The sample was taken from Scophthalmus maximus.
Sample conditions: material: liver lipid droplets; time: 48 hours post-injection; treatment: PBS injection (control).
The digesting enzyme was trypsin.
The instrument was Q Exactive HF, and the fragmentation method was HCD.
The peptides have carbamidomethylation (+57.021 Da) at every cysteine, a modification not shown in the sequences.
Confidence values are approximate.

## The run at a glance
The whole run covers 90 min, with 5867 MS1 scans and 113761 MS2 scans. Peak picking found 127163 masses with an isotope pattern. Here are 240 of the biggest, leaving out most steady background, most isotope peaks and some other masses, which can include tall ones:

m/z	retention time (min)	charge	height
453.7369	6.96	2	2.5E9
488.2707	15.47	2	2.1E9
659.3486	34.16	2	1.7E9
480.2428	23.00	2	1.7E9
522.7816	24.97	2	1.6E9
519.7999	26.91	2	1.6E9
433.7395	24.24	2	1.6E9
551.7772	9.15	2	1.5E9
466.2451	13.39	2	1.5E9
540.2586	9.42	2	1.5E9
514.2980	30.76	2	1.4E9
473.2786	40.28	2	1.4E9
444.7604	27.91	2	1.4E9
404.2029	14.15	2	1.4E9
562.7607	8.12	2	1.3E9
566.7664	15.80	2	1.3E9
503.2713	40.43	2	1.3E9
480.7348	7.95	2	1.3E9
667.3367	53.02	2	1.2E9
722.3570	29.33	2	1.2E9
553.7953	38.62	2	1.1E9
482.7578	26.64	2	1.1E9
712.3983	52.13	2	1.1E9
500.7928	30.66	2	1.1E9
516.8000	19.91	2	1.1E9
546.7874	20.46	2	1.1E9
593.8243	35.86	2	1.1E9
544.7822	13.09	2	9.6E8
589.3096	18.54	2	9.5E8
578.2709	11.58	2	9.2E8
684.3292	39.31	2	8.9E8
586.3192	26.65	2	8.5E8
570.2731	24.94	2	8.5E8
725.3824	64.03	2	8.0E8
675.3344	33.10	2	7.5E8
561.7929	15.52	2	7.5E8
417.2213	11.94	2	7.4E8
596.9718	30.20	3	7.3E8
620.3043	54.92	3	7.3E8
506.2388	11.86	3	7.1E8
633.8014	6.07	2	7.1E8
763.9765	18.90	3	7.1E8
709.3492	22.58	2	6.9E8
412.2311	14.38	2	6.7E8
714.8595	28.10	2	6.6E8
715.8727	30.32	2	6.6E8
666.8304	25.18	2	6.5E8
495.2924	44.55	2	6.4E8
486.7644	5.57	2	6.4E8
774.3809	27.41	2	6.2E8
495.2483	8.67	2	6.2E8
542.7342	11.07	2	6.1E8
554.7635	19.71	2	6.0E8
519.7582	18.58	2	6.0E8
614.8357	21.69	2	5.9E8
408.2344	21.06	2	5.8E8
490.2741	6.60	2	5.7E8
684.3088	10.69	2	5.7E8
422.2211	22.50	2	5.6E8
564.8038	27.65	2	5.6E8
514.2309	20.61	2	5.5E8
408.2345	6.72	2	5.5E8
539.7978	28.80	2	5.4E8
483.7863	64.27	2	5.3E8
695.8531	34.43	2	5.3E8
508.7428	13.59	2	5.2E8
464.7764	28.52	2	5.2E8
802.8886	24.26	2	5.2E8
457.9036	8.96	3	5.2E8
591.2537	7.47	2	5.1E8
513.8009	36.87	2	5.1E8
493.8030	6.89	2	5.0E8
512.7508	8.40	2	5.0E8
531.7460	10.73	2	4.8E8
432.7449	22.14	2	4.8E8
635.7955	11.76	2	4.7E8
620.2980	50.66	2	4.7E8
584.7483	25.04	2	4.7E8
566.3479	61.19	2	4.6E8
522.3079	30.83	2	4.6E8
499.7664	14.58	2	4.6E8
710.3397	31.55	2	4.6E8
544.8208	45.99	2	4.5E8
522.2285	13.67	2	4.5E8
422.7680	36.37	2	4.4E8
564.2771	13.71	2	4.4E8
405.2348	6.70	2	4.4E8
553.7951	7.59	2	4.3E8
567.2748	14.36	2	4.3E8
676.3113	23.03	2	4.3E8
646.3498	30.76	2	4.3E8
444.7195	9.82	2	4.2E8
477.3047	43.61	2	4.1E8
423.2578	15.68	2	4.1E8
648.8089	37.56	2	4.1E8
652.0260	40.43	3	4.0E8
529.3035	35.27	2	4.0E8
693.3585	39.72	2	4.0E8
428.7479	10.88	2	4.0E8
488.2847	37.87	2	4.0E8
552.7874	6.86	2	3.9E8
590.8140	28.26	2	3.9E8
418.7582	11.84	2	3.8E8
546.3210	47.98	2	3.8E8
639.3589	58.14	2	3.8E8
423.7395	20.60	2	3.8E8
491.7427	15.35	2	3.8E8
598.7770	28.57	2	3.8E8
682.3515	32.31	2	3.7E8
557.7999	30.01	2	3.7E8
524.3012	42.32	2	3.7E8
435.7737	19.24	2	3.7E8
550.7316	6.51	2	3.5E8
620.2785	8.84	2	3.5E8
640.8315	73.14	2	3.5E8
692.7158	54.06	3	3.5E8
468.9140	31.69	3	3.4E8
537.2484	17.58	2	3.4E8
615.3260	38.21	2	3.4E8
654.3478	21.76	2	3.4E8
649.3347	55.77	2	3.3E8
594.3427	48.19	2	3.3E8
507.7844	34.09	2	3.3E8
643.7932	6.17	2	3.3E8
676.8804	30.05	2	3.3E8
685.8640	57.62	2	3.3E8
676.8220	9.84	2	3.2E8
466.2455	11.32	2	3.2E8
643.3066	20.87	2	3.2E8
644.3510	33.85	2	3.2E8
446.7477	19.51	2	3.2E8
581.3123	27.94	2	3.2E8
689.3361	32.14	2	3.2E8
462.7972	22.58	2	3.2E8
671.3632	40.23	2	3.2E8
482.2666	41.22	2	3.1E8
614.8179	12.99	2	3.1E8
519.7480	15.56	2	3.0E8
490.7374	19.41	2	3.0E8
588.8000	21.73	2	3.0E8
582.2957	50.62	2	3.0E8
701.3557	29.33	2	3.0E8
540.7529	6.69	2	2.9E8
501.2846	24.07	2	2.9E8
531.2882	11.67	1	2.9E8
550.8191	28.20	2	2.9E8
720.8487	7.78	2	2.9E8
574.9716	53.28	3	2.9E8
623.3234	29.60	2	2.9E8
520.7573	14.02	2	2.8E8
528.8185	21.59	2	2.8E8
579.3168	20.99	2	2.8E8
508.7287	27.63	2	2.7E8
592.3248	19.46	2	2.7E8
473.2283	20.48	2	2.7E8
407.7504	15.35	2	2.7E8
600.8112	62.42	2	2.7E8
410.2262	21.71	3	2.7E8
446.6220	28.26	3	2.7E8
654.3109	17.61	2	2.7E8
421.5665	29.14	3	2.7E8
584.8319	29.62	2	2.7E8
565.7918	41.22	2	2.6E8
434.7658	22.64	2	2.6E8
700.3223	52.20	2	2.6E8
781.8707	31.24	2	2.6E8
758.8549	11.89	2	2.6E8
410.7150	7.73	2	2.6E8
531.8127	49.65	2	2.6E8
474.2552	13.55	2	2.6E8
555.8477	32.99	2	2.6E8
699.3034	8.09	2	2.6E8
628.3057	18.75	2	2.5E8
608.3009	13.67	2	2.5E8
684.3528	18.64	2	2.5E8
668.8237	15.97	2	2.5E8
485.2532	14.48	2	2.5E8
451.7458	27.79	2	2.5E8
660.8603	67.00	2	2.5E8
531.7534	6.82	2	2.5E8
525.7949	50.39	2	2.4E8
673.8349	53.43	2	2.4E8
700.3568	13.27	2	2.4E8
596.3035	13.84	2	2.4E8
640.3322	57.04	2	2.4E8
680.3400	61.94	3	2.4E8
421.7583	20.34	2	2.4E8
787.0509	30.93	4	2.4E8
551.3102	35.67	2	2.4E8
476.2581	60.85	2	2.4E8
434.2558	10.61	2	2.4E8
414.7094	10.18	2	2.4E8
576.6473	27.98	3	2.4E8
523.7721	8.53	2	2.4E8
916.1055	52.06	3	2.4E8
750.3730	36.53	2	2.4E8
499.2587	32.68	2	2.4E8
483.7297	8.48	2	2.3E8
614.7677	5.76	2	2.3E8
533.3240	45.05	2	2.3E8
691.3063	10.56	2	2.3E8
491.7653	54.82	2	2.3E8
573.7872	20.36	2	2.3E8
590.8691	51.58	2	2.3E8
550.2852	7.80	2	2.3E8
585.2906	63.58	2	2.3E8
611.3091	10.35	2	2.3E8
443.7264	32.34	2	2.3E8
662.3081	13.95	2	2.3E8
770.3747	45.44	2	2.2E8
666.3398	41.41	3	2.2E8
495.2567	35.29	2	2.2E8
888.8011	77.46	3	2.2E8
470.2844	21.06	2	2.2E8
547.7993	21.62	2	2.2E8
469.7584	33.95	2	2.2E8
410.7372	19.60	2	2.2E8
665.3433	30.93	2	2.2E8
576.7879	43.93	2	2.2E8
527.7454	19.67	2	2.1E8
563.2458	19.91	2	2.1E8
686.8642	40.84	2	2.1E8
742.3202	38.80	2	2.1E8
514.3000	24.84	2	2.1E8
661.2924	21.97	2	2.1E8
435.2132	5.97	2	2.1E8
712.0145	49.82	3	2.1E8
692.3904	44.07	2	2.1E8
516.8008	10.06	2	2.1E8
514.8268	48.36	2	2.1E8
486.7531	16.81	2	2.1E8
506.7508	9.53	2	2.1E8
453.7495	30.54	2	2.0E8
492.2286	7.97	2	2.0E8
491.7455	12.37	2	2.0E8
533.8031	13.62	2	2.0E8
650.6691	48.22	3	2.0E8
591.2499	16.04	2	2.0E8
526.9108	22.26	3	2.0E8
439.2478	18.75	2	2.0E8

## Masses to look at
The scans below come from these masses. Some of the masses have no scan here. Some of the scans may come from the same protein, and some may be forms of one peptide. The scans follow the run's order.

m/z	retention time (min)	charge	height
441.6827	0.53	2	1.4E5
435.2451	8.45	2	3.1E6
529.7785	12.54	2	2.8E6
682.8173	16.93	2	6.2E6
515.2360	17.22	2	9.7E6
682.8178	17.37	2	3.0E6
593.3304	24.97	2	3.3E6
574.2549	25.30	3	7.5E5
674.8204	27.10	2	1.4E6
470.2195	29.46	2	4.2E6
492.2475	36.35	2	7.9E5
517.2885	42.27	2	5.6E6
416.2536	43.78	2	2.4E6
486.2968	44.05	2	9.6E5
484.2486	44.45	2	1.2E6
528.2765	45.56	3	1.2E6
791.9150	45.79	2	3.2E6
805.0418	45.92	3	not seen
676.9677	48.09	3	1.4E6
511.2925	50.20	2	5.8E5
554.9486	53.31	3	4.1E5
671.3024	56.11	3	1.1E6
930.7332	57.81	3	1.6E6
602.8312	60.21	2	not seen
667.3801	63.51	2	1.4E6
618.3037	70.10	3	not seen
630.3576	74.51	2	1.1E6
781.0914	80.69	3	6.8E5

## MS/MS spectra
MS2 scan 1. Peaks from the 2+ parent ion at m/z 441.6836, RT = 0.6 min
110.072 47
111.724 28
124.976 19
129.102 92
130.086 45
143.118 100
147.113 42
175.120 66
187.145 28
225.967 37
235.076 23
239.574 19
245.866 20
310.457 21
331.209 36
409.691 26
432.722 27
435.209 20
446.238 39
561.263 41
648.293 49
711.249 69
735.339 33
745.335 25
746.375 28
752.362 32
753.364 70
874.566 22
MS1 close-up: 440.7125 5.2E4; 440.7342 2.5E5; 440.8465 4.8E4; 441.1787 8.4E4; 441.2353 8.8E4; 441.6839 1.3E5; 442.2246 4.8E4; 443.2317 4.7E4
Best match: M[Oxidation]SSDDGVR (prob. 0.99)
From: Beta-1-syntrophin (sntb1, A0A8D2ZNT6)
Fragment annotation: 175.12 [y1], 648.29 [y6], 561.26 [y5], 446.24 [y4], 331.21 [y3], 735.34 [y7], 235.08 [b2]

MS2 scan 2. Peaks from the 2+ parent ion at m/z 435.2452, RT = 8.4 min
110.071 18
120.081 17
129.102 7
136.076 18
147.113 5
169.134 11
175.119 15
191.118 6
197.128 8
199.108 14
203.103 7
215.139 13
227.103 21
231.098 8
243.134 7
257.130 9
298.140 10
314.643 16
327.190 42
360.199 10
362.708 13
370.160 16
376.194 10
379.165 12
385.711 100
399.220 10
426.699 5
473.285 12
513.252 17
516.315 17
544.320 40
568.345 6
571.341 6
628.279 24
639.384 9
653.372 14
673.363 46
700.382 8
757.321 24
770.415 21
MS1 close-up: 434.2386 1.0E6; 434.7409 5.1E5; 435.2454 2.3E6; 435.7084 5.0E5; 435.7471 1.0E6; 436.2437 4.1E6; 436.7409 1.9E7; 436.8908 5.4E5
Best match: VPEAIANR (prob. 0.99)
From: Beta-1-syntrophin (sntb1, A0A8D2ZNT6)
Fragment annotation: 385.71 [y7^2], 673.36 [y6], 544.32 [y5], 770.42 [y7], 175.12 [y1], 473.29 [y4], 169.13 [a2], 360.20 [y3], 298.14 [internal PEA], 197.13 [b2]

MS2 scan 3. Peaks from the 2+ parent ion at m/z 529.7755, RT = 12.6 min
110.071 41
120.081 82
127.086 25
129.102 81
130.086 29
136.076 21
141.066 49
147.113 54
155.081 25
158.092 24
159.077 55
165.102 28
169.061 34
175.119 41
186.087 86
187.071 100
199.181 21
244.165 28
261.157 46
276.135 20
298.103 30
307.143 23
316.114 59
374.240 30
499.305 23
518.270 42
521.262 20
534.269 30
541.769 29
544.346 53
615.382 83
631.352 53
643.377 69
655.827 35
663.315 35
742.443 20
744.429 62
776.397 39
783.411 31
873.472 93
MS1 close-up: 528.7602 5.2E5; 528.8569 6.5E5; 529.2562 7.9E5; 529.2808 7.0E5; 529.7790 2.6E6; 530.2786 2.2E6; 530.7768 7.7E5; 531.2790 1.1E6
Best match: ANEEAGLLNK (prob. 0.98)
From: Ig-like domain-containing protein (F2P81_002122, A0A6A4THZ2)
Fragment annotation: 873.47 [y8], 186.09 [b2], 615.38 [y6], 129.10 [y1-H2O], 744.43 [y7], 147.11 [y1], 544.35 [y5], 261.16 [y2], 169.06 [b2-NH3], 298.10 [b3-NH3], 374.24 [y3], 130.09 [y1-NH3], 158.09 [a2], 521.26 [parent-NH3^2]

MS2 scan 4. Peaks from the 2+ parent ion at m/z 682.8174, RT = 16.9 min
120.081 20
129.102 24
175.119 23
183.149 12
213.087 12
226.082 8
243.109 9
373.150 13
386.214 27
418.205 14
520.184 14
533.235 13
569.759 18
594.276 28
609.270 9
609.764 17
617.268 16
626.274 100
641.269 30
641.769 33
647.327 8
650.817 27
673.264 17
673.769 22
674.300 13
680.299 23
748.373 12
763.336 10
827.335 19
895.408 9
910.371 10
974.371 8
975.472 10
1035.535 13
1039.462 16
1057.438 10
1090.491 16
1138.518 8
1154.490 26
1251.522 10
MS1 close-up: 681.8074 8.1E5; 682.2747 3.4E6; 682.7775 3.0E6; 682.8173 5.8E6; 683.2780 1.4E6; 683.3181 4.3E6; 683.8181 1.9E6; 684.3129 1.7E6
Best match: LPDGSM[Oxidation]TNFPNR (prob. 0.99)
From: Galectin (F2P81_009895, A0A6A4T1A0)
Fragment annotation: 626.27 [y11^2], 594.28 [y11-CH4SO^2], 650.82 [parent-CH4SO^2], 386.21 [y3], 1154.49 [y10], 175.12 [y1], 120.08 [immonium F], 1039.46 [y9], 1090.49 [y10-CH4SO], 674.30 [parent-NH3^2], 213.09 [internal PD], 748.37 [y6], 183.15 [a2], 895.41 [y7], 647.33 [y5]
Probably mixed in: QNFM[Oxidation]M[Oxidation]FDQDR (2+, m/z 682.27): 243.11 [b2], 418.21 [y3], 533.24 [y4], 680.30 [y5], 827.34 [y6], 974.37 [y7]

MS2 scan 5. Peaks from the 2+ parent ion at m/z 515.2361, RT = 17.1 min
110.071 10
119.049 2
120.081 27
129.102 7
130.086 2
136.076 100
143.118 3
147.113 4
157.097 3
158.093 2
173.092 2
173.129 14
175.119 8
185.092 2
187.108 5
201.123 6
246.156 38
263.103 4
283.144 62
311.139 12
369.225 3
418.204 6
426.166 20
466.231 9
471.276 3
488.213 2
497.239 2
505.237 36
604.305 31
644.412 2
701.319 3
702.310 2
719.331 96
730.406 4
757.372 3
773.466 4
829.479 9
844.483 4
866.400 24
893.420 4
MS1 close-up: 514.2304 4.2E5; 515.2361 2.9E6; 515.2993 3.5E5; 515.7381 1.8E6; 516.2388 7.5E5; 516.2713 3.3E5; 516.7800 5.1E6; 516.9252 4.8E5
Best match: YFDVSGDAR (prob. 0.99)
From: Galectin (F2P81_009895, A0A6A4T1A0)
Fragment annotation: 136.08 [immonium Y], 719.33 [y7], 283.14 [a2], 246.16 [y2], 505.24 [y5], 604.31 [y6], 120.08 [immonium F], 866.40 [y8], 426.17 [b3], 311.14 [b2], 175.12 [y1], 418.20 [y4], 187.11 [internal VS], 263.10 [internal FD], 701.32 [y7-H2O], 702.31 [y7-NH3], 158.09 [y1-NH3], 488.21 [y5-NH3]

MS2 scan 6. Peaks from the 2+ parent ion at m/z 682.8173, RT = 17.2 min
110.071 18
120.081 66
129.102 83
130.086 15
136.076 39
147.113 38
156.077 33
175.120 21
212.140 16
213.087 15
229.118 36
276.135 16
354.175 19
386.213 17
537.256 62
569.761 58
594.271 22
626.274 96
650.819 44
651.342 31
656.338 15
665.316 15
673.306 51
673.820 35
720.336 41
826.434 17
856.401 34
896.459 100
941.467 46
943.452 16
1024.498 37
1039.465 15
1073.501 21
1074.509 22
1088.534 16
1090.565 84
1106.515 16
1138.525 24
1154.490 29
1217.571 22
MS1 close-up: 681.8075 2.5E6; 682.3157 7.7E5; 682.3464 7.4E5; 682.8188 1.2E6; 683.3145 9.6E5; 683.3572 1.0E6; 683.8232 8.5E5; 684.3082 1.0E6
The same precursor as scan 4 and at about the same time. Recurring here: that scan's y1, y3, y9, y10 and y11^2.
Best match: LPDGSM[Oxidation]TNFPNR (prob. 0.90)
From: Galectin (F2P81_009895, A0A6A4T1A0)
Fragment annotation: 626.27 [y11^2], 120.08 [immonium F], 650.82 [parent-CH4SO^2], 673.82 [parent-H2O^2], 1154.49 [y10], 175.12 [y1], 386.21 [y3], 1039.47 [y9]

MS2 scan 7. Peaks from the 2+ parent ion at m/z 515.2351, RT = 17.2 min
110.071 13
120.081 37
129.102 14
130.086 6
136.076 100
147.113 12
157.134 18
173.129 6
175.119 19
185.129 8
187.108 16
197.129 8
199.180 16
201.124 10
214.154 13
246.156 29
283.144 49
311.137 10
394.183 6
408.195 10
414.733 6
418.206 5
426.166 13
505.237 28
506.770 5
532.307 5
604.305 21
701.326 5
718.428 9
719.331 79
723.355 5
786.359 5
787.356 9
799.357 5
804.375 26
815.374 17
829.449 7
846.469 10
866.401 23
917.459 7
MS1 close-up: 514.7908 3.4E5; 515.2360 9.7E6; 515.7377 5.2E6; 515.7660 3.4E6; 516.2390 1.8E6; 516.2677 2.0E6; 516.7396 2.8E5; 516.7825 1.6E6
Same precursor as scan 5 and at about the same time. The peaks in common include scan 5's b3, y1, y2, y4, y5, y6, y7 and y8.
Best match: YFDVSGDAR (prob. 0.99)
From: Galectin (F2P81_009895, A0A6A4T1A0)
Fragment annotation: 136.08 [immonium Y], 719.33 [y7], 283.14 [a2], 120.08 [immonium F], 246.16 [y2], 505.24 [y5], 866.40 [y8], 604.31 [y6], 175.12 [y1], 187.11 [internal VS], 426.17 [b3], 311.14 [b2], 418.21 [y4], 701.33 [y7-H2O]

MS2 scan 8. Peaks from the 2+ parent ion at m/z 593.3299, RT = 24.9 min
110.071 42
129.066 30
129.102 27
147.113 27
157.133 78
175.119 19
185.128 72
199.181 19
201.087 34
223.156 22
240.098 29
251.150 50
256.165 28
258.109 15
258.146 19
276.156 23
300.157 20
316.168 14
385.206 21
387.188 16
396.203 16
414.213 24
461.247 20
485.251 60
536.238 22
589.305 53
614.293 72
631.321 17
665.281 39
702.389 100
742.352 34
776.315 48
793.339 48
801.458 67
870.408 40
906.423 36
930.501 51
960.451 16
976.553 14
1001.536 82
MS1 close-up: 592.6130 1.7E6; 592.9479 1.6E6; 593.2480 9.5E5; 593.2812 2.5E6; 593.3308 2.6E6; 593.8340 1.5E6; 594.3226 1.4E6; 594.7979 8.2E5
Best match: ALAEVIQNTAR (prob. 0.90)
From: Beta-1-syntrophin (sntb1, A0A8D2ZNT6)
Fragment annotation: 702.39 [y6], 1001.54 [y9], 157.13 [a2], 185.13 [b2], 801.46 [y7], 589.31 [y5], 930.50 [y8], 201.09 [internal AE], 256.17 [b3], 385.21 [b4], 461.25 [y4], 300.16 [internal AEV], 175.12 [y1]
Probably mixed in: HLYAEQQLQEMEEK (3+, m/z 592.61): 147.11 [y1], 251.15 [b2], 276.16 [y2], 414.21 [b3], 485.25 [b4], 536.24 [y4], 614.29 [b5], 665.28 [y5], 742.35 [b6], 793.34 [y6], 870.41 [b7], 906.42 [y7]

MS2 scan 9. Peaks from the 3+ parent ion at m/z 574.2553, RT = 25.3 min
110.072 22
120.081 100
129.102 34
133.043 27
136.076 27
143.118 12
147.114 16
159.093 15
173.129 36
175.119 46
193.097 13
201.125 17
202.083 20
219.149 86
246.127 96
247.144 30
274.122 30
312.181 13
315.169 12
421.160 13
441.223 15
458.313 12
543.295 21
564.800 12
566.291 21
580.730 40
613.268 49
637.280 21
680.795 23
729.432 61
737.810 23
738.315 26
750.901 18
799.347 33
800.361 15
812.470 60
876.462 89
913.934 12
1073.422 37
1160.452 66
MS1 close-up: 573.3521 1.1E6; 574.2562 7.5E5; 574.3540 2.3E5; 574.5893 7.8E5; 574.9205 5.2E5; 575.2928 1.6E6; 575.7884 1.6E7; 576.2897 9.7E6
Best match: VFNSLSGGCWGDEHR (prob. 0.99)
From: Galectin (F2P81_009895, A0A6A4T1A0)
Fragment annotation: 120.08 [immonium F], 219.15 [a2], 1160.45 [y10], 613.27 [y5], 175.12 [y1], 580.73 [y10^2], 1073.42 [y9], 173.13 [internal SL-CO], 799.35 [y6], 247.14 [b2], 133.04 [immonium C(cam)], 738.32 [y13^2 13C], 737.81 [y13^2], 680.80 [y12^2], 110.07 [immonium H], 543.30 [b5-H2O], 202.08 [internal NS], 201.13 [internal SL], 441.22 [y3], 159.09 [immonium W], 312.18 [y2], 315.17 [internal NSL]

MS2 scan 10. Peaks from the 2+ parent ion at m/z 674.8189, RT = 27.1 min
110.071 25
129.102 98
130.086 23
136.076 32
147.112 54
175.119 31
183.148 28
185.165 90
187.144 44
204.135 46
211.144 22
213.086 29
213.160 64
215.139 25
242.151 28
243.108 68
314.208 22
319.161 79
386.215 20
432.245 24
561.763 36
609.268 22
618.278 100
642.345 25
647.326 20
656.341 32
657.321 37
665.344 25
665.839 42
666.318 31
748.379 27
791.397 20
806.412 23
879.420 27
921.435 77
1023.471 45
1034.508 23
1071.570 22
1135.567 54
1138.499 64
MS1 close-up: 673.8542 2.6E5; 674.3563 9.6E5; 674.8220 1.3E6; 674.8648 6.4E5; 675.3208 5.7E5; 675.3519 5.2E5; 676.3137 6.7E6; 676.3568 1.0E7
Relative to scan 6, this peptide measures about 16.00 Da lighter. Recurring here: that scan's y1 and y3. Moved by the same mass, divided by the ion's charge: scan 6's y9 to 1023.47, y10 to 1138.50, y11^2 to 618.28.
Best match: LPDGSMTNFPNR (prob. 0.99)
From: Galectin (F2P81_009895, A0A6A4T1A0)
Fragment annotation: 618.28 [y11^2], 1138.50 [y10], 1023.47 [y9], 175.12 [y1], 183.15 [a2], 879.42 [y7], 748.38 [y6], 609.27 [y11-H2O^2], 211.14 [b2], 386.22 [y3], 647.33 [y5]

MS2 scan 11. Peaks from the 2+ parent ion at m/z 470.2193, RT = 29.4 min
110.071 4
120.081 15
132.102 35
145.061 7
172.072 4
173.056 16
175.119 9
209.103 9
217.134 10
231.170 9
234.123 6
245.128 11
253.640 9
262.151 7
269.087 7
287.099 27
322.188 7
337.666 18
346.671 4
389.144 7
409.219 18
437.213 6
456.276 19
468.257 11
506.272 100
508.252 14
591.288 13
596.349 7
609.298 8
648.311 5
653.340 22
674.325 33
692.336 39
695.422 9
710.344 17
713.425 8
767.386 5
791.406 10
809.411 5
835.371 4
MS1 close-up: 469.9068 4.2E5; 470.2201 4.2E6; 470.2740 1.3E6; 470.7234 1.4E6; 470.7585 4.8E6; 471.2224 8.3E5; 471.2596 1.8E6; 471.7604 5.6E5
Best match: DGNFPFSR (prob. 0.99)
From: Galectin (F2P81_009895, A0A6A4T1A0)
Fragment annotation: 506.27 [y4], 287.10 [b3], 653.34 [y5], 409.22 [y3], 173.06 [b2], 120.08 [immonium F], 245.13 [y2-NH3], 175.12 [y1], 253.64 [y4^2], 262.15 [y2], 269.09 [b3-H2O], 145.06 [a2], 767.39 [y6], 172.07 [internal GN]

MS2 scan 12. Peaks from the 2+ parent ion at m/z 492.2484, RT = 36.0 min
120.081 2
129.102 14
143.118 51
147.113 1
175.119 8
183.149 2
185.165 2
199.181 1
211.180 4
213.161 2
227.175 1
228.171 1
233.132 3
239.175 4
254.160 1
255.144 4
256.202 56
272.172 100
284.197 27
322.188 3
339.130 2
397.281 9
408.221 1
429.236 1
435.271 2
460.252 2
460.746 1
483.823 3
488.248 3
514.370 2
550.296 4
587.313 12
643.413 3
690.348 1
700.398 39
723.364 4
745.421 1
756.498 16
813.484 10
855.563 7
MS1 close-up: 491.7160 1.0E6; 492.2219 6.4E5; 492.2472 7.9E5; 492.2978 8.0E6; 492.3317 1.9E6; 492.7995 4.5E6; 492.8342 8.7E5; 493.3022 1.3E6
Best match: M[Oxidation]LSLDFGGK (prob. 0.90)
From: Beta-1-syntrophin (sntb1, A0A8D2ZNT6)
Fragment annotation: 129.10 [y1-H2O], 723.36 [y7], 233.13 [a2], 120.08 [immonium F], 147.11 [y1], 408.22 [y4]
Probably mixed in: KVLEILLR (2+, m/z 492.33): 175.12 [y1], 228.17 [b2], 514.37 [y4], 643.41 [y5], 756.50 [y6], 855.56 [y7]

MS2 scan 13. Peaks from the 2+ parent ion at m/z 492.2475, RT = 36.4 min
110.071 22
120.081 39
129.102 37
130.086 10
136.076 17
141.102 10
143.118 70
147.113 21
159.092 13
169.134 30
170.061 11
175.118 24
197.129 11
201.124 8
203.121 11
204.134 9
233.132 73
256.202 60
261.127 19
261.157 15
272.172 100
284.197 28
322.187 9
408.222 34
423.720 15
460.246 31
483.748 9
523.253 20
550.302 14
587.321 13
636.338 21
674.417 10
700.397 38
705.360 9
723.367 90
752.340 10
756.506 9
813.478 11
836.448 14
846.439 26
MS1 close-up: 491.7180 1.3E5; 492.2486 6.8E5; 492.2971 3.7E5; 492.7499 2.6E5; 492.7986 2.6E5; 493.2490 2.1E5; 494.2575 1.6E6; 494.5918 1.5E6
The same precursor as scan 12 and at about the same time. Recurring here: scan 12's y1, y4 and y7.
Best match: M[Oxidation]LSLDFGGK (prob. 0.99)
From: Beta-1-syntrophin (sntb1, A0A8D2ZNT6)
Fragment annotation: 723.37 [y7], 233.13 [a2], 120.08 [immonium F], 129.10 [y1-H2O], 408.22 [y4], 460.25 [parent-CH4SO^2], 636.34 [y6], 147.11 [y1], 523.25 [y5], 261.13 [b2], 261.16 [y3], 836.45 [y8], 197.13 [b2-CH4SO], 130.09 [y1-NH3], 204.13 [y2], 705.36 [y7-H2O]

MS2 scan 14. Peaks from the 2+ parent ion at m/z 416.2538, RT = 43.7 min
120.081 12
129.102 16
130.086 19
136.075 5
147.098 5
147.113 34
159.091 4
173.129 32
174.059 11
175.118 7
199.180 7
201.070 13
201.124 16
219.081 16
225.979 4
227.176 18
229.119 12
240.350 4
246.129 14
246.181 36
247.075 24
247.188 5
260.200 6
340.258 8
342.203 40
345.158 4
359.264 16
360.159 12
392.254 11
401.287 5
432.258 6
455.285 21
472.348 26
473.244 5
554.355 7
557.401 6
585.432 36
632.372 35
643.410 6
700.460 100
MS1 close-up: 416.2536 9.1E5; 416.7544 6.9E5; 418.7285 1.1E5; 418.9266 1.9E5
Best match: MDILIVK (prob. 0.99)
From: Kazal-like domain-containing protein (A0A8D3B927)
Fragment annotation: 700.46 [y6], 342.20 [internal DIL], 246.18 [y2], 585.43 [y5], 147.11 [y1], 472.35 [y4], 247.08 [b2], 455.29 [internal DILI], 130.09 [y1-NH3], 227.18 [internal IL], 129.10 [y1-H2O], 219.08 [a2], 359.26 [y3], 201.12 [internal DI-CO], 360.16 [b3], 229.12 [internal DI], 340.26 [internal ILI], 199.18 [internal IL-CO], 473.24 [b4]

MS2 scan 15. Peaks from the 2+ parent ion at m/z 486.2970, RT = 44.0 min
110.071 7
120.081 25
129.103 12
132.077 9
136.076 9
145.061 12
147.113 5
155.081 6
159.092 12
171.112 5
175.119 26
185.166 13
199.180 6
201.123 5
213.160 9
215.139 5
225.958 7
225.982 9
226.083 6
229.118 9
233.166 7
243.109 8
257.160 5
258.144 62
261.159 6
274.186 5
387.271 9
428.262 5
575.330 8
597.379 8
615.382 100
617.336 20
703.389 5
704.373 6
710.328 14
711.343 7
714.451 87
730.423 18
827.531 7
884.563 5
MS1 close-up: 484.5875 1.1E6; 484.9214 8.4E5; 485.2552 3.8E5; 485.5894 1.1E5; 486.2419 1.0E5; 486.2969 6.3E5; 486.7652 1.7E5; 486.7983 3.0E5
Best match: SGLVEVLVR (prob. 0.99)
From: Beta-1-syntrophin (sntb1, A0A8D2ZNT6)
Fragment annotation: 615.38 [y5], 714.45 [y6], 258.14 [b3], 175.12 [y1], 185.17 [internal LV-CO], 145.06 [b2], 387.27 [y3], 229.12 [internal VE], 213.16 [internal LV], 597.38 [y5-H2O], 827.53 [y7], 884.56 [y8], 274.19 [y2], 201.12 [internal VE-CO], 257.16 [y2-NH3], 171.11 [internal GL]

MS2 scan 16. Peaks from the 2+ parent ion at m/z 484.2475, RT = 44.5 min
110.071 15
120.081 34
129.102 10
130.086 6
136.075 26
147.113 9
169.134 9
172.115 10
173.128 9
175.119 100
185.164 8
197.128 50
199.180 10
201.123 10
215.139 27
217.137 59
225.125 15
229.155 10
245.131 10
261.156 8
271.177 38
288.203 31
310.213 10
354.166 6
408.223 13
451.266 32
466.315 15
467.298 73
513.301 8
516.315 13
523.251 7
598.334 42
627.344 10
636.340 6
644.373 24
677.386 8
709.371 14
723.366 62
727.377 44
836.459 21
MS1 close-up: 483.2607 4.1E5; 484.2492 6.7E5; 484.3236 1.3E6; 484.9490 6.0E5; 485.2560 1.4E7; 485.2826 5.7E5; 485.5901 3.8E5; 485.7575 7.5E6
Compared with scan 13, this peptide measures about 16.00 Da lighter. Shared peaks include that scan's y1, y3, y4, y5, y6, y7 and y8. Moved by the same mass: that scan's b2 to 245.13.
Best match: MLSLDFGGK (prob. 0.99)
From: Beta-1-syntrophin (sntb1, A0A8D2ZNT6)
Fragment annotation: 723.37 [y7], 217.14 [a2], 120.08 [immonium F], 836.46 [y8], 408.22 [y4], 129.10 [y1-H2O], 245.13 [b2], 147.11 [y1], 261.16 [y3], 523.25 [y5], 636.34 [y6], 130.09 [y1-NH3]

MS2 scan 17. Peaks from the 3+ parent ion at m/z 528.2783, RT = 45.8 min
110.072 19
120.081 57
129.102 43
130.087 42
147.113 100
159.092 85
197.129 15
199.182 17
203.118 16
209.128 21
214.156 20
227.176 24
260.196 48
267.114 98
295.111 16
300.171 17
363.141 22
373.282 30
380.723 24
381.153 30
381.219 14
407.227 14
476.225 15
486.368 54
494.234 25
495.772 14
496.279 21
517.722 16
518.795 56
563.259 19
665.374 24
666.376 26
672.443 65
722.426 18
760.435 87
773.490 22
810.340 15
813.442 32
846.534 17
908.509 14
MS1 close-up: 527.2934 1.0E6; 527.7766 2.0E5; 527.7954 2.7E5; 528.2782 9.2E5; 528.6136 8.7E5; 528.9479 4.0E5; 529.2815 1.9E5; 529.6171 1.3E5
Best match: EHNLSNDTWLIIK (prob. 0.99)
From: Putative cytochrome b5-like (LOC118302516, A0A2U9BCQ7)
Fragment annotation: 147.11 [y1], 159.09 [immonium W], 672.44 [y5], 486.37 [y4], 260.20 [y2], 129.10 [y1-H2O], 130.09 [y1-NH3], 381.15 [b3], 373.28 [y3], 494.23 [b4], 227.18 [internal LI], 773.49 [y6], 363.14 [b3-H2O], 110.07 [immonium H], 563.26 [b5-H2O], 199.18 [internal LI-CO], 300.17 [internal WL], 476.23 [b4-H2O], 810.34 [b7]

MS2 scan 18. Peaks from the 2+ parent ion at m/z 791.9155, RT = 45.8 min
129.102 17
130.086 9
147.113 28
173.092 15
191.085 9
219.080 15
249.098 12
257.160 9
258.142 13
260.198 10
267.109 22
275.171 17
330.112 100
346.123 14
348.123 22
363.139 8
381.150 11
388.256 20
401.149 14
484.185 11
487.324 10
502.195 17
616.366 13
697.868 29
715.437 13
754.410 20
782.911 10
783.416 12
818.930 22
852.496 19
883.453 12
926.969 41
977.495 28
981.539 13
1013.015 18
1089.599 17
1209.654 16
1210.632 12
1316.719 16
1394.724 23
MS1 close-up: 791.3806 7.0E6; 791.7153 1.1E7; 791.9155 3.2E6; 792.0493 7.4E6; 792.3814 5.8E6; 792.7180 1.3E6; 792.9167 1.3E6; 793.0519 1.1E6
Same neutral mass as scan 17, at another charge and at about the same time. The peaks in common include that scan's b3, y1 and y2.
Best match: EHNLSNDTWLIIK (prob. 0.90)
From: Putative cytochrome b5-like (LOC118302516, A0A2U9BCQ7)
Fragment annotation: 147.11 [y1], 267.11 [b2], 1089.60 [y9], 129.10 [y1-H2O], 1316.72 [y11], 249.10 [b2-H2O], 783.42 [parent-H2O^2 13C], 381.15 [b3], 260.20 [y2], 782.91 [parent-H2O^2], 130.09 [y1-NH3], 363.14 [b3-H2O]
Probably mixed in: EAM[Oxidation]ATSEELGQDLEHVEVLQK (3+, m/z 791.38): 275.17 [y2], 348.12 [b3], 388.26 [y3], 487.32 [y4], 616.37 [y5], 715.44 [y6], 852.50 [y7], 981.54 [y8], 1209.65 [y10], 1394.72 [y12]

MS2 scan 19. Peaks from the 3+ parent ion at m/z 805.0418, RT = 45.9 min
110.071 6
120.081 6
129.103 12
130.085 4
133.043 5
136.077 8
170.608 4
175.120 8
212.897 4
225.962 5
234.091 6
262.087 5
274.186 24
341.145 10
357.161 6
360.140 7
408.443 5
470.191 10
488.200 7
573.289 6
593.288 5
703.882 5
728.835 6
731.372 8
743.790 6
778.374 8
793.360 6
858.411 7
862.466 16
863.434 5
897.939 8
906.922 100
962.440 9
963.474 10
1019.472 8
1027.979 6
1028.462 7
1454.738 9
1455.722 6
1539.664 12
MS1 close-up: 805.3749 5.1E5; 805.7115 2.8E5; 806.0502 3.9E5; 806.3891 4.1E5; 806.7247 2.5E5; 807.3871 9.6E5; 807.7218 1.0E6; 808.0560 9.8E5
Best match: no confident match

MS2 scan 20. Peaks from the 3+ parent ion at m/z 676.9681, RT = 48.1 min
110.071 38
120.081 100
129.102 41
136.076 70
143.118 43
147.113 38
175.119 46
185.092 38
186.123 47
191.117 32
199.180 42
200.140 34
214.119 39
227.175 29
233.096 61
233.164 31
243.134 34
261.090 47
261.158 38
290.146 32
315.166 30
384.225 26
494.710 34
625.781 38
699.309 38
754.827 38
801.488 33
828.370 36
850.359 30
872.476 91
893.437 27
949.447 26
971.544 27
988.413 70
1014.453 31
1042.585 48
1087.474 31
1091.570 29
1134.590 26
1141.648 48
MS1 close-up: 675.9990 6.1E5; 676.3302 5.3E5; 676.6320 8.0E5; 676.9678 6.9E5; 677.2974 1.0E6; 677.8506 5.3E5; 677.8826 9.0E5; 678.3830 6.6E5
Best match: EMLEQFYVGELHM[Oxidation]DDR as its M+1 isotope (prob. 0.90)
From: Putative cytochrome b5-like (LOC118302516, A0A2U9BCQ7)
Fragment annotation: 120.08 [immonium F], 988.41 [y8], 136.08 [immonium Y], 233.10 [a2], 261.09 [b2], 175.12 [y1], 699.31 [y11^2], 754.83 [y12-NH3^2], 625.78 [y10^2], 110.07 [immonium H], 494.71 [y8^2], 290.15 [y2], 1087.47 [y9]

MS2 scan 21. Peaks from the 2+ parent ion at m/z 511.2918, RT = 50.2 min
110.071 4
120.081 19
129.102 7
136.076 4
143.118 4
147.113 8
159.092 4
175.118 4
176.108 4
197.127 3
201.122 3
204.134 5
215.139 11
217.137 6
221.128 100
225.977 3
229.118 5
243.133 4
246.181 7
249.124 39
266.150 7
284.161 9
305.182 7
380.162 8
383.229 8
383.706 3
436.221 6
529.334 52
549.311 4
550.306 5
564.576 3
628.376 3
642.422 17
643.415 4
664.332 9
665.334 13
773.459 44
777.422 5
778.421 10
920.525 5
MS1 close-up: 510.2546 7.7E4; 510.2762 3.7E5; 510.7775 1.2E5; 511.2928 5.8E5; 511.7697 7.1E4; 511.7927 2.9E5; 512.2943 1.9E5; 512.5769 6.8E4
Best match: TFMIPSVVK (prob. 0.99)
From: Ig-like domain-containing protein (F2P81_002122, A0A6A4THZ2)
Fragment annotation: 221.13 [a2], 529.33 [y5], 773.46 [y7], 249.12 [b2], 120.08 [immonium F], 642.42 [y6], 284.16 [internal PSV], 147.11 [y1], 380.16 [b3], 383.23 [internal PSVV], 266.15 [internal PSV-H2O], 246.18 [y2], 129.10 [y1-H2O], 920.53 [y8]
Probably mixed in: ELLDLMTGK (2+, m/z 510.27): 204.13 [y2], 243.13 [b2], 305.18 [y3], 436.22 [y4], 664.33 [y6], 777.42 [y7]

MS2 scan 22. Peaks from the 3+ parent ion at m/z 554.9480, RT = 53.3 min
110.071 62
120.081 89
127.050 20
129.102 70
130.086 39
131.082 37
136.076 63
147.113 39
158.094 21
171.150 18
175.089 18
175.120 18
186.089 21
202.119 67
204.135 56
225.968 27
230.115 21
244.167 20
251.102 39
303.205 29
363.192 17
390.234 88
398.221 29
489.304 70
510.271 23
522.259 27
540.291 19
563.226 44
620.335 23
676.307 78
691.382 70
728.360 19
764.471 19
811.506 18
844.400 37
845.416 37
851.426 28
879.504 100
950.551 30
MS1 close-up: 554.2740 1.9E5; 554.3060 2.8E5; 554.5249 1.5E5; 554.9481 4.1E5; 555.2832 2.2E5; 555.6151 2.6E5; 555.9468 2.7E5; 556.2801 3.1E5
Best match: no reliable match

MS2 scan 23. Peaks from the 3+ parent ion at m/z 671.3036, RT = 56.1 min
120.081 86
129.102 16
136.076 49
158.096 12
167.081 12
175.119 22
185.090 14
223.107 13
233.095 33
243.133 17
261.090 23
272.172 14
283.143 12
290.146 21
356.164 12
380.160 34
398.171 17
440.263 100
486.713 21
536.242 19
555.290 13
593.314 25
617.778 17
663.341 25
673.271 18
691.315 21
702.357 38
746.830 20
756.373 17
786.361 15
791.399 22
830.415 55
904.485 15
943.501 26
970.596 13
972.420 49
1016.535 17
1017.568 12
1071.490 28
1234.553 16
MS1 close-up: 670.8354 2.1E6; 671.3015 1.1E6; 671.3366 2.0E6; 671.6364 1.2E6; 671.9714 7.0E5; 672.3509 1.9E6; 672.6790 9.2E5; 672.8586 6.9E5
Best match: EMLEQFYVGELHMDDR (prob. 0.99)
From: Putative cytochrome b5-like (LOC118302516, A0A2U9BCQ7)
Fragment annotation: 120.08 [immonium F], 972.42 [y8], 136.08 [immonium Y], 233.10 [a2], 1071.49 [y9], 261.09 [b2], 175.12 [y1], 486.71 [y8^2], 691.32 [y11^2], 290.15 [y2], 746.83 [y12-NH3^2], 673.27 [y5], 617.78 [y10^2], 243.13 [internal LE], 1234.55 [y10], 786.36 [y6], 356.16 [b3-H2O]

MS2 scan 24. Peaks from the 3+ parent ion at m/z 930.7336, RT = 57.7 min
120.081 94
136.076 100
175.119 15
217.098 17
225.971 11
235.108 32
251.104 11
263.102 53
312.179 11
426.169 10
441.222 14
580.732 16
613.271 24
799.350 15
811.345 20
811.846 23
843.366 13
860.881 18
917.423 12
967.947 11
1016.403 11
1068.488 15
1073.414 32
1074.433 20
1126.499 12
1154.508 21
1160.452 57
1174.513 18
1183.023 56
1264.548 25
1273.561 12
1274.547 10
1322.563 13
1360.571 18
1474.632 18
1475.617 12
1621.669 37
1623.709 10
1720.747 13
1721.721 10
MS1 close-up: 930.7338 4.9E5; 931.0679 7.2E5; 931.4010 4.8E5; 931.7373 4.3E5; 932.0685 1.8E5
Against scan 9, the neutral mass is about 1069.43 Da heavier. Shared peaks include scan 9's y1, y2, y3, y5, y6, y9, y10 and y10^2.
Best match: FDYGGDSNTLVFNSLSGGCWGDEHR (prob. 0.99)
From: Galectin (F2P81_009895, A0A6A4T1A0)
Fragment annotation: 136.08 [immonium Y], 120.08 [immonium F], 1160.45 [y10], 1183.02 [y22^2], 263.10 [b2], 1621.67 [y14], 235.11 [a2], 1073.41 [y9], 1264.55 [y23^2], 613.27 [y5], 811.85 [y14^2 13C], 1154.51 [y21^2], 811.35 [y14^2], 1174.51 [y22-NH3^2], 1360.57 [y12], 1474.63 [y13], 860.88 [y15^2], 580.73 [y10^2], 799.35 [y6], 175.12 [y1], 1068.49 [y19^2], 441.22 [y3], 1720.75 [y15], 843.37 [y23^3], 917.42 [y16^2], 1016.40 [y8], 312.18 [y2], 967.95 [y17^2], 426.17 [b3]

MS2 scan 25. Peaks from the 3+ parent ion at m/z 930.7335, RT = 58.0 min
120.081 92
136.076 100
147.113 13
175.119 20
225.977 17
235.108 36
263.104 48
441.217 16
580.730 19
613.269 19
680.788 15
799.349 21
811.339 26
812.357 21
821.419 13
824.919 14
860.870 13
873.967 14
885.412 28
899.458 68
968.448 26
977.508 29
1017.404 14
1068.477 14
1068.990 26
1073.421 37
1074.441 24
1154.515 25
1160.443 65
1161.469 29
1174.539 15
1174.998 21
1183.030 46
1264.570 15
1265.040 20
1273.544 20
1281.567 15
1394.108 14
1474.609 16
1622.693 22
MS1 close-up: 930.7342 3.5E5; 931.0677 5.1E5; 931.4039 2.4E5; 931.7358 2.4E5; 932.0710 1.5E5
Same precursor as scan 24 and at about the same time. Shared peaks include scan 24's y10^2, y13, y14^2, y15^2, y19^2, y21^2, y22^2 and y23^2.
Best match: FDYGGDSNTLVFNSLSGGCWGDEHR (prob. 0.99)
From: Galectin (F2P81_009895, A0A6A4T1A0)
Fragment annotation: 136.08 [immonium Y], 120.08 [immonium F], 1160.44 [y10], 263.10 [b2], 1183.03 [y22^2], 1073.42 [y9], 235.11 [a2], 811.34 [y14^2], 1154.52 [y21^2], 799.35 [y6], 1273.54 [y11], 175.12 [y1], 580.73 [y10^2], 613.27 [y5], 1474.61 [y13], 441.22 [y3], 680.79 [y12^2], 1264.57 [y23^2], 1068.48 [y19^2], 860.87 [y15^2]

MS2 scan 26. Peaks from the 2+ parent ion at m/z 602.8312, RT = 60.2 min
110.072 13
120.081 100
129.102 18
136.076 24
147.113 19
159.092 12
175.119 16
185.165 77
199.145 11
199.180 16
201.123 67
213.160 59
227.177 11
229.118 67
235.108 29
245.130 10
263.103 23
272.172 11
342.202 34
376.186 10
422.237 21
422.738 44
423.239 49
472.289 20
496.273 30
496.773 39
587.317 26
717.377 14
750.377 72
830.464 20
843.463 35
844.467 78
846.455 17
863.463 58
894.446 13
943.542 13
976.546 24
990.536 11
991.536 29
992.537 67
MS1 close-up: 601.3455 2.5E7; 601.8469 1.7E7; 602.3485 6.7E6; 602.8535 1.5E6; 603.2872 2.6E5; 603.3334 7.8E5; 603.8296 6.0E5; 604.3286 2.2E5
Best match: DLLLYDSLPR (prob. 0.99)
From: Beta-1-syntrophin (sntb1, A0A8D2ZNT6)
Fragment annotation: 750.38 [y6], 229.12 [b2], 201.12 [a2], 863.46 [y7], 342.20 [b3], 587.32 [y5], 976.55 [y8], 136.08 [immonium Y], 472.29 [y4], 175.12 [y1], 272.17 [y2]

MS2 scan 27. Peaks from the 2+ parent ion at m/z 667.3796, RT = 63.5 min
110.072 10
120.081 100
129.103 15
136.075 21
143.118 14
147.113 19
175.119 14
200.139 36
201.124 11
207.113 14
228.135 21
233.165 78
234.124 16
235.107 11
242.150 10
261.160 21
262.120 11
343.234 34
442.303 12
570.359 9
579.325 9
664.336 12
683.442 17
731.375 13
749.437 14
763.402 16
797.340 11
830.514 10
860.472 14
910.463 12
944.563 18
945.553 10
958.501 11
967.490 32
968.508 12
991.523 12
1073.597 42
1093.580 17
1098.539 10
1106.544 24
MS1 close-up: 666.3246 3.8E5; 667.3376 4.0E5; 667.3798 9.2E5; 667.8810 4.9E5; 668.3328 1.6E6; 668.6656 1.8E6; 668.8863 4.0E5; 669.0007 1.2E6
Best match: FIENFLQVPVK (prob. 0.99)
From: Adenylosuccinate synthetase (adssl, A0A8D3C4G9)
Fragment annotation: 120.08 [immonium F], 233.17 [a2], 1073.60 [y9], 200.14 [internal QV-CO], 343.23 [y3], 228.14 [internal QV], 261.16 [b2], 147.11 [y1], 944.56 [y8], 683.44 [y6], 234.12 [internal NF-CO], 129.10 [y1-H2O], 442.30 [y4], 991.52 [b8], 262.12 [internal NF], 242.15 [internal LQ], 830.51 [y7], 570.36 [y5]
Probably mixed in: FSMGFVDSMIAK (2+, m/z 666.82): 235.11 [b2], 664.34 [y6], 763.40 [y7], 910.46 [y8], 967.49 [y9], 1098.54 [y10]

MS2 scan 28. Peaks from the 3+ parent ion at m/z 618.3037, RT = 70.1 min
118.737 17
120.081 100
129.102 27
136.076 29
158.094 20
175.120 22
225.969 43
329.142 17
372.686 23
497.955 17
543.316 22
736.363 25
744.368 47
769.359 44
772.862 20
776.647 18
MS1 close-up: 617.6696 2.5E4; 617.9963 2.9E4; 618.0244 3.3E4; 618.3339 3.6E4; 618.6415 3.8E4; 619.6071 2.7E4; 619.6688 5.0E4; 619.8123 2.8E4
Best match: unidentified

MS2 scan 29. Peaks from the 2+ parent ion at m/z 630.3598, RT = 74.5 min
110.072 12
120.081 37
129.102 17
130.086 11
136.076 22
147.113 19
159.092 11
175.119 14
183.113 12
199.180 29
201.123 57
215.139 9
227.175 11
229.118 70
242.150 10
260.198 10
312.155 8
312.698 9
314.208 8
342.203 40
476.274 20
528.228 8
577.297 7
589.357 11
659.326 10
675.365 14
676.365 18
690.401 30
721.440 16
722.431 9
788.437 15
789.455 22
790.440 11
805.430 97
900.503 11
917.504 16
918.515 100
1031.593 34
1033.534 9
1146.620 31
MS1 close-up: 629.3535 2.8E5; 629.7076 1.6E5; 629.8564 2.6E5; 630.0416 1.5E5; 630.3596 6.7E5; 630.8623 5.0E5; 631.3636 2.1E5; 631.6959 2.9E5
Best match: LDILDTLSEIK (prob. 0.99)
From: Adenylosuccinate synthetase (adssl, A0A8D3C4G9)
Fragment annotation: 918.52 [y8], 805.43 [y7], 229.12 [b2], 201.12 [a2], 342.20 [b3], 1031.59 [y9], 1146.62 [y10], 690.40 [y6], 199.18 [internal IL-CO], 476.27 [y4], 147.11 [y1], 129.10 [y1-H2O], 589.36 [y5], 227.18 [internal IL], 130.09 [y1-NH3], 900.50 [y8-H2O], 260.20 [y2], 215.14 [internal TL], 314.21 [a3]

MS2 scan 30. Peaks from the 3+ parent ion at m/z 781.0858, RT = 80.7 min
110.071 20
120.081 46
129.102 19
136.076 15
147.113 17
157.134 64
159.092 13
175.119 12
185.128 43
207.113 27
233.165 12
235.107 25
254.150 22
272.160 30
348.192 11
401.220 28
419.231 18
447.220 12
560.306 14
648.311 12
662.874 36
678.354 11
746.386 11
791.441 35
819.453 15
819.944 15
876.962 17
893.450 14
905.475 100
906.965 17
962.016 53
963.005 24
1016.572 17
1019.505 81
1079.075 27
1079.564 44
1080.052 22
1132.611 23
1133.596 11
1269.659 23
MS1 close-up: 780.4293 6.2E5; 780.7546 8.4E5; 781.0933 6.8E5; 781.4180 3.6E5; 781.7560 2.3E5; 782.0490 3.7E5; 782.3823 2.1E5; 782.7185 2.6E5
Best match: ALSFIGN[Deamidated]GVVIHLPGLFEEAEK (prob. 0.75)
From: Adenylosuccinate synthetase (adssl, A0A8D3C4G9), if the peptide is right
Fragment annotation: 905.48 [y17^2], 1019.51 [y9], 157.13 [a2], 962.02 [y18^2], 120.08 [immonium F], 185.13 [b2], 272.16 [b3], 401.22 [b4-H2O], 207.11 [internal SF-CO], 1079.08 [y20^2], 235.11 [internal SF], 1269.66 [y11], 254.15 [b3-H2O], 110.07 [immonium H], 129.10 [y1-H2O], 419.23 [b4], 147.11 [y1], 876.96 [y16^2], 819.45 [y15^2], 348.19 [internal LSF]

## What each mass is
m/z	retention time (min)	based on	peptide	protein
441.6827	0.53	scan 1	M[Oxidation]SSDDGVR	sntb1
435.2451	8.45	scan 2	VPEAIANR	sntb1
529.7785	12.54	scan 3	ANEEAGLLNK	Ig-like domain-containing protein (A0A6A4THZ2)
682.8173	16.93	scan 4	LPDGSM[Oxidation]TNFPNR	Galectin (A0A6A4T1A0)
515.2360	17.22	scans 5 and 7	YFDVSGDAR	Galectin (A0A6A4T1A0)
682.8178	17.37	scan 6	LPDGSM[Oxidation]TNFPNR	Galectin (A0A6A4T1A0)
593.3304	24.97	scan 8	ALAEVIQNTAR	sntb1
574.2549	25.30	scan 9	VFNSLSGGCWGDEHR	Galectin (A0A6A4T1A0)
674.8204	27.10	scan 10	LPDGSMTNFPNR	Galectin (A0A6A4T1A0)
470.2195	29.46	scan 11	DGNFPFSR	Galectin (A0A6A4T1A0)
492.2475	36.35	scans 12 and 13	M[Oxidation]LSLDFGGK	sntb1
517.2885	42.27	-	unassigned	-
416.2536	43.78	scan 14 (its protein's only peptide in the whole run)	MDILIVK	Kazal-like domain-containing protein (A0A8D3B927) (rests on one peptide)
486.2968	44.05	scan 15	SGLVEVLVR	sntb1
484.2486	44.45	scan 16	MLSLDFGGK	sntb1
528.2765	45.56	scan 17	EHNLSNDTWLIIK	Putative cytochrome b5-like (A0A2U9BCQ7)
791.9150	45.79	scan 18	EHNLSNDTWLIIK	Putative cytochrome b5-like (A0A2U9BCQ7)
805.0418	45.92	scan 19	unassigned	-
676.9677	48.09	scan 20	EMLEQFYVGELHM[Oxidation]DDR as its M+1 isotope	Putative cytochrome b5-like (A0A2U9BCQ7)
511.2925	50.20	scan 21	TFMIPSVVK	Ig-like domain-containing protein (A0A6A4THZ2)
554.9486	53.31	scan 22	unassigned	-
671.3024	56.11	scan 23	EMLEQFYVGELHMDDR	Putative cytochrome b5-like (A0A2U9BCQ7)
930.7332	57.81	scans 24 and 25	FDYGGDSNTLVFNSLSGGCWGDEHR	Galectin (A0A6A4T1A0)
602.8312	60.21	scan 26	DLLLYDSLPR	sntb1
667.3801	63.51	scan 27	FIENFLQVPVK	adssl
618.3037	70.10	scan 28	unassigned	-
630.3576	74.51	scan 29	LDILDTLSEIK	adssl
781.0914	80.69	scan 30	ALSFIGN[Deamidated]GVVIHLPGLFEEAEK (uncertain)	adssl, if the peptide is right

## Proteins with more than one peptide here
- Scans 1, 2, 8, 12, 13, 15, 16 and 26: 6 peptides of Beta-1-syntrophin (sntb1, A0A8D2ZNT6). These scans cover residues 18-26, 90-97, 304-314, 350-359 and 499-515 of its 549 residues.
- Scans 3 and 21: 2 peptides of Ig-like domain-containing protein (F2P81_002122, A0A6A4THZ2). These scans cover residues 228-236 and 616-625 of its 693 residues.
- Scans 4, 5, 6, 7, 9, 10, 11, 24 and 25: 5 peptides of Galectin (F2P81_009895, A0A6A4T1A0). These scans cover residues 81-113, 132-143 and 151-159 of its 166 residues.
- Scans 17, 18, 20 and 23: 2 peptides of Putative cytochrome b5-like (LOC118302516, A0A2U9BCQ7). These scans cover residues 43-55 and 98-113 of its 159 residues.
- Scans 27 and 29: 2 peptides of Adenylosuccinate synthetase (adssl, A0A8D3C4G9). These scans cover residues 392-402 and 460-470 of its 485 residues. Scan 30 may belong here too.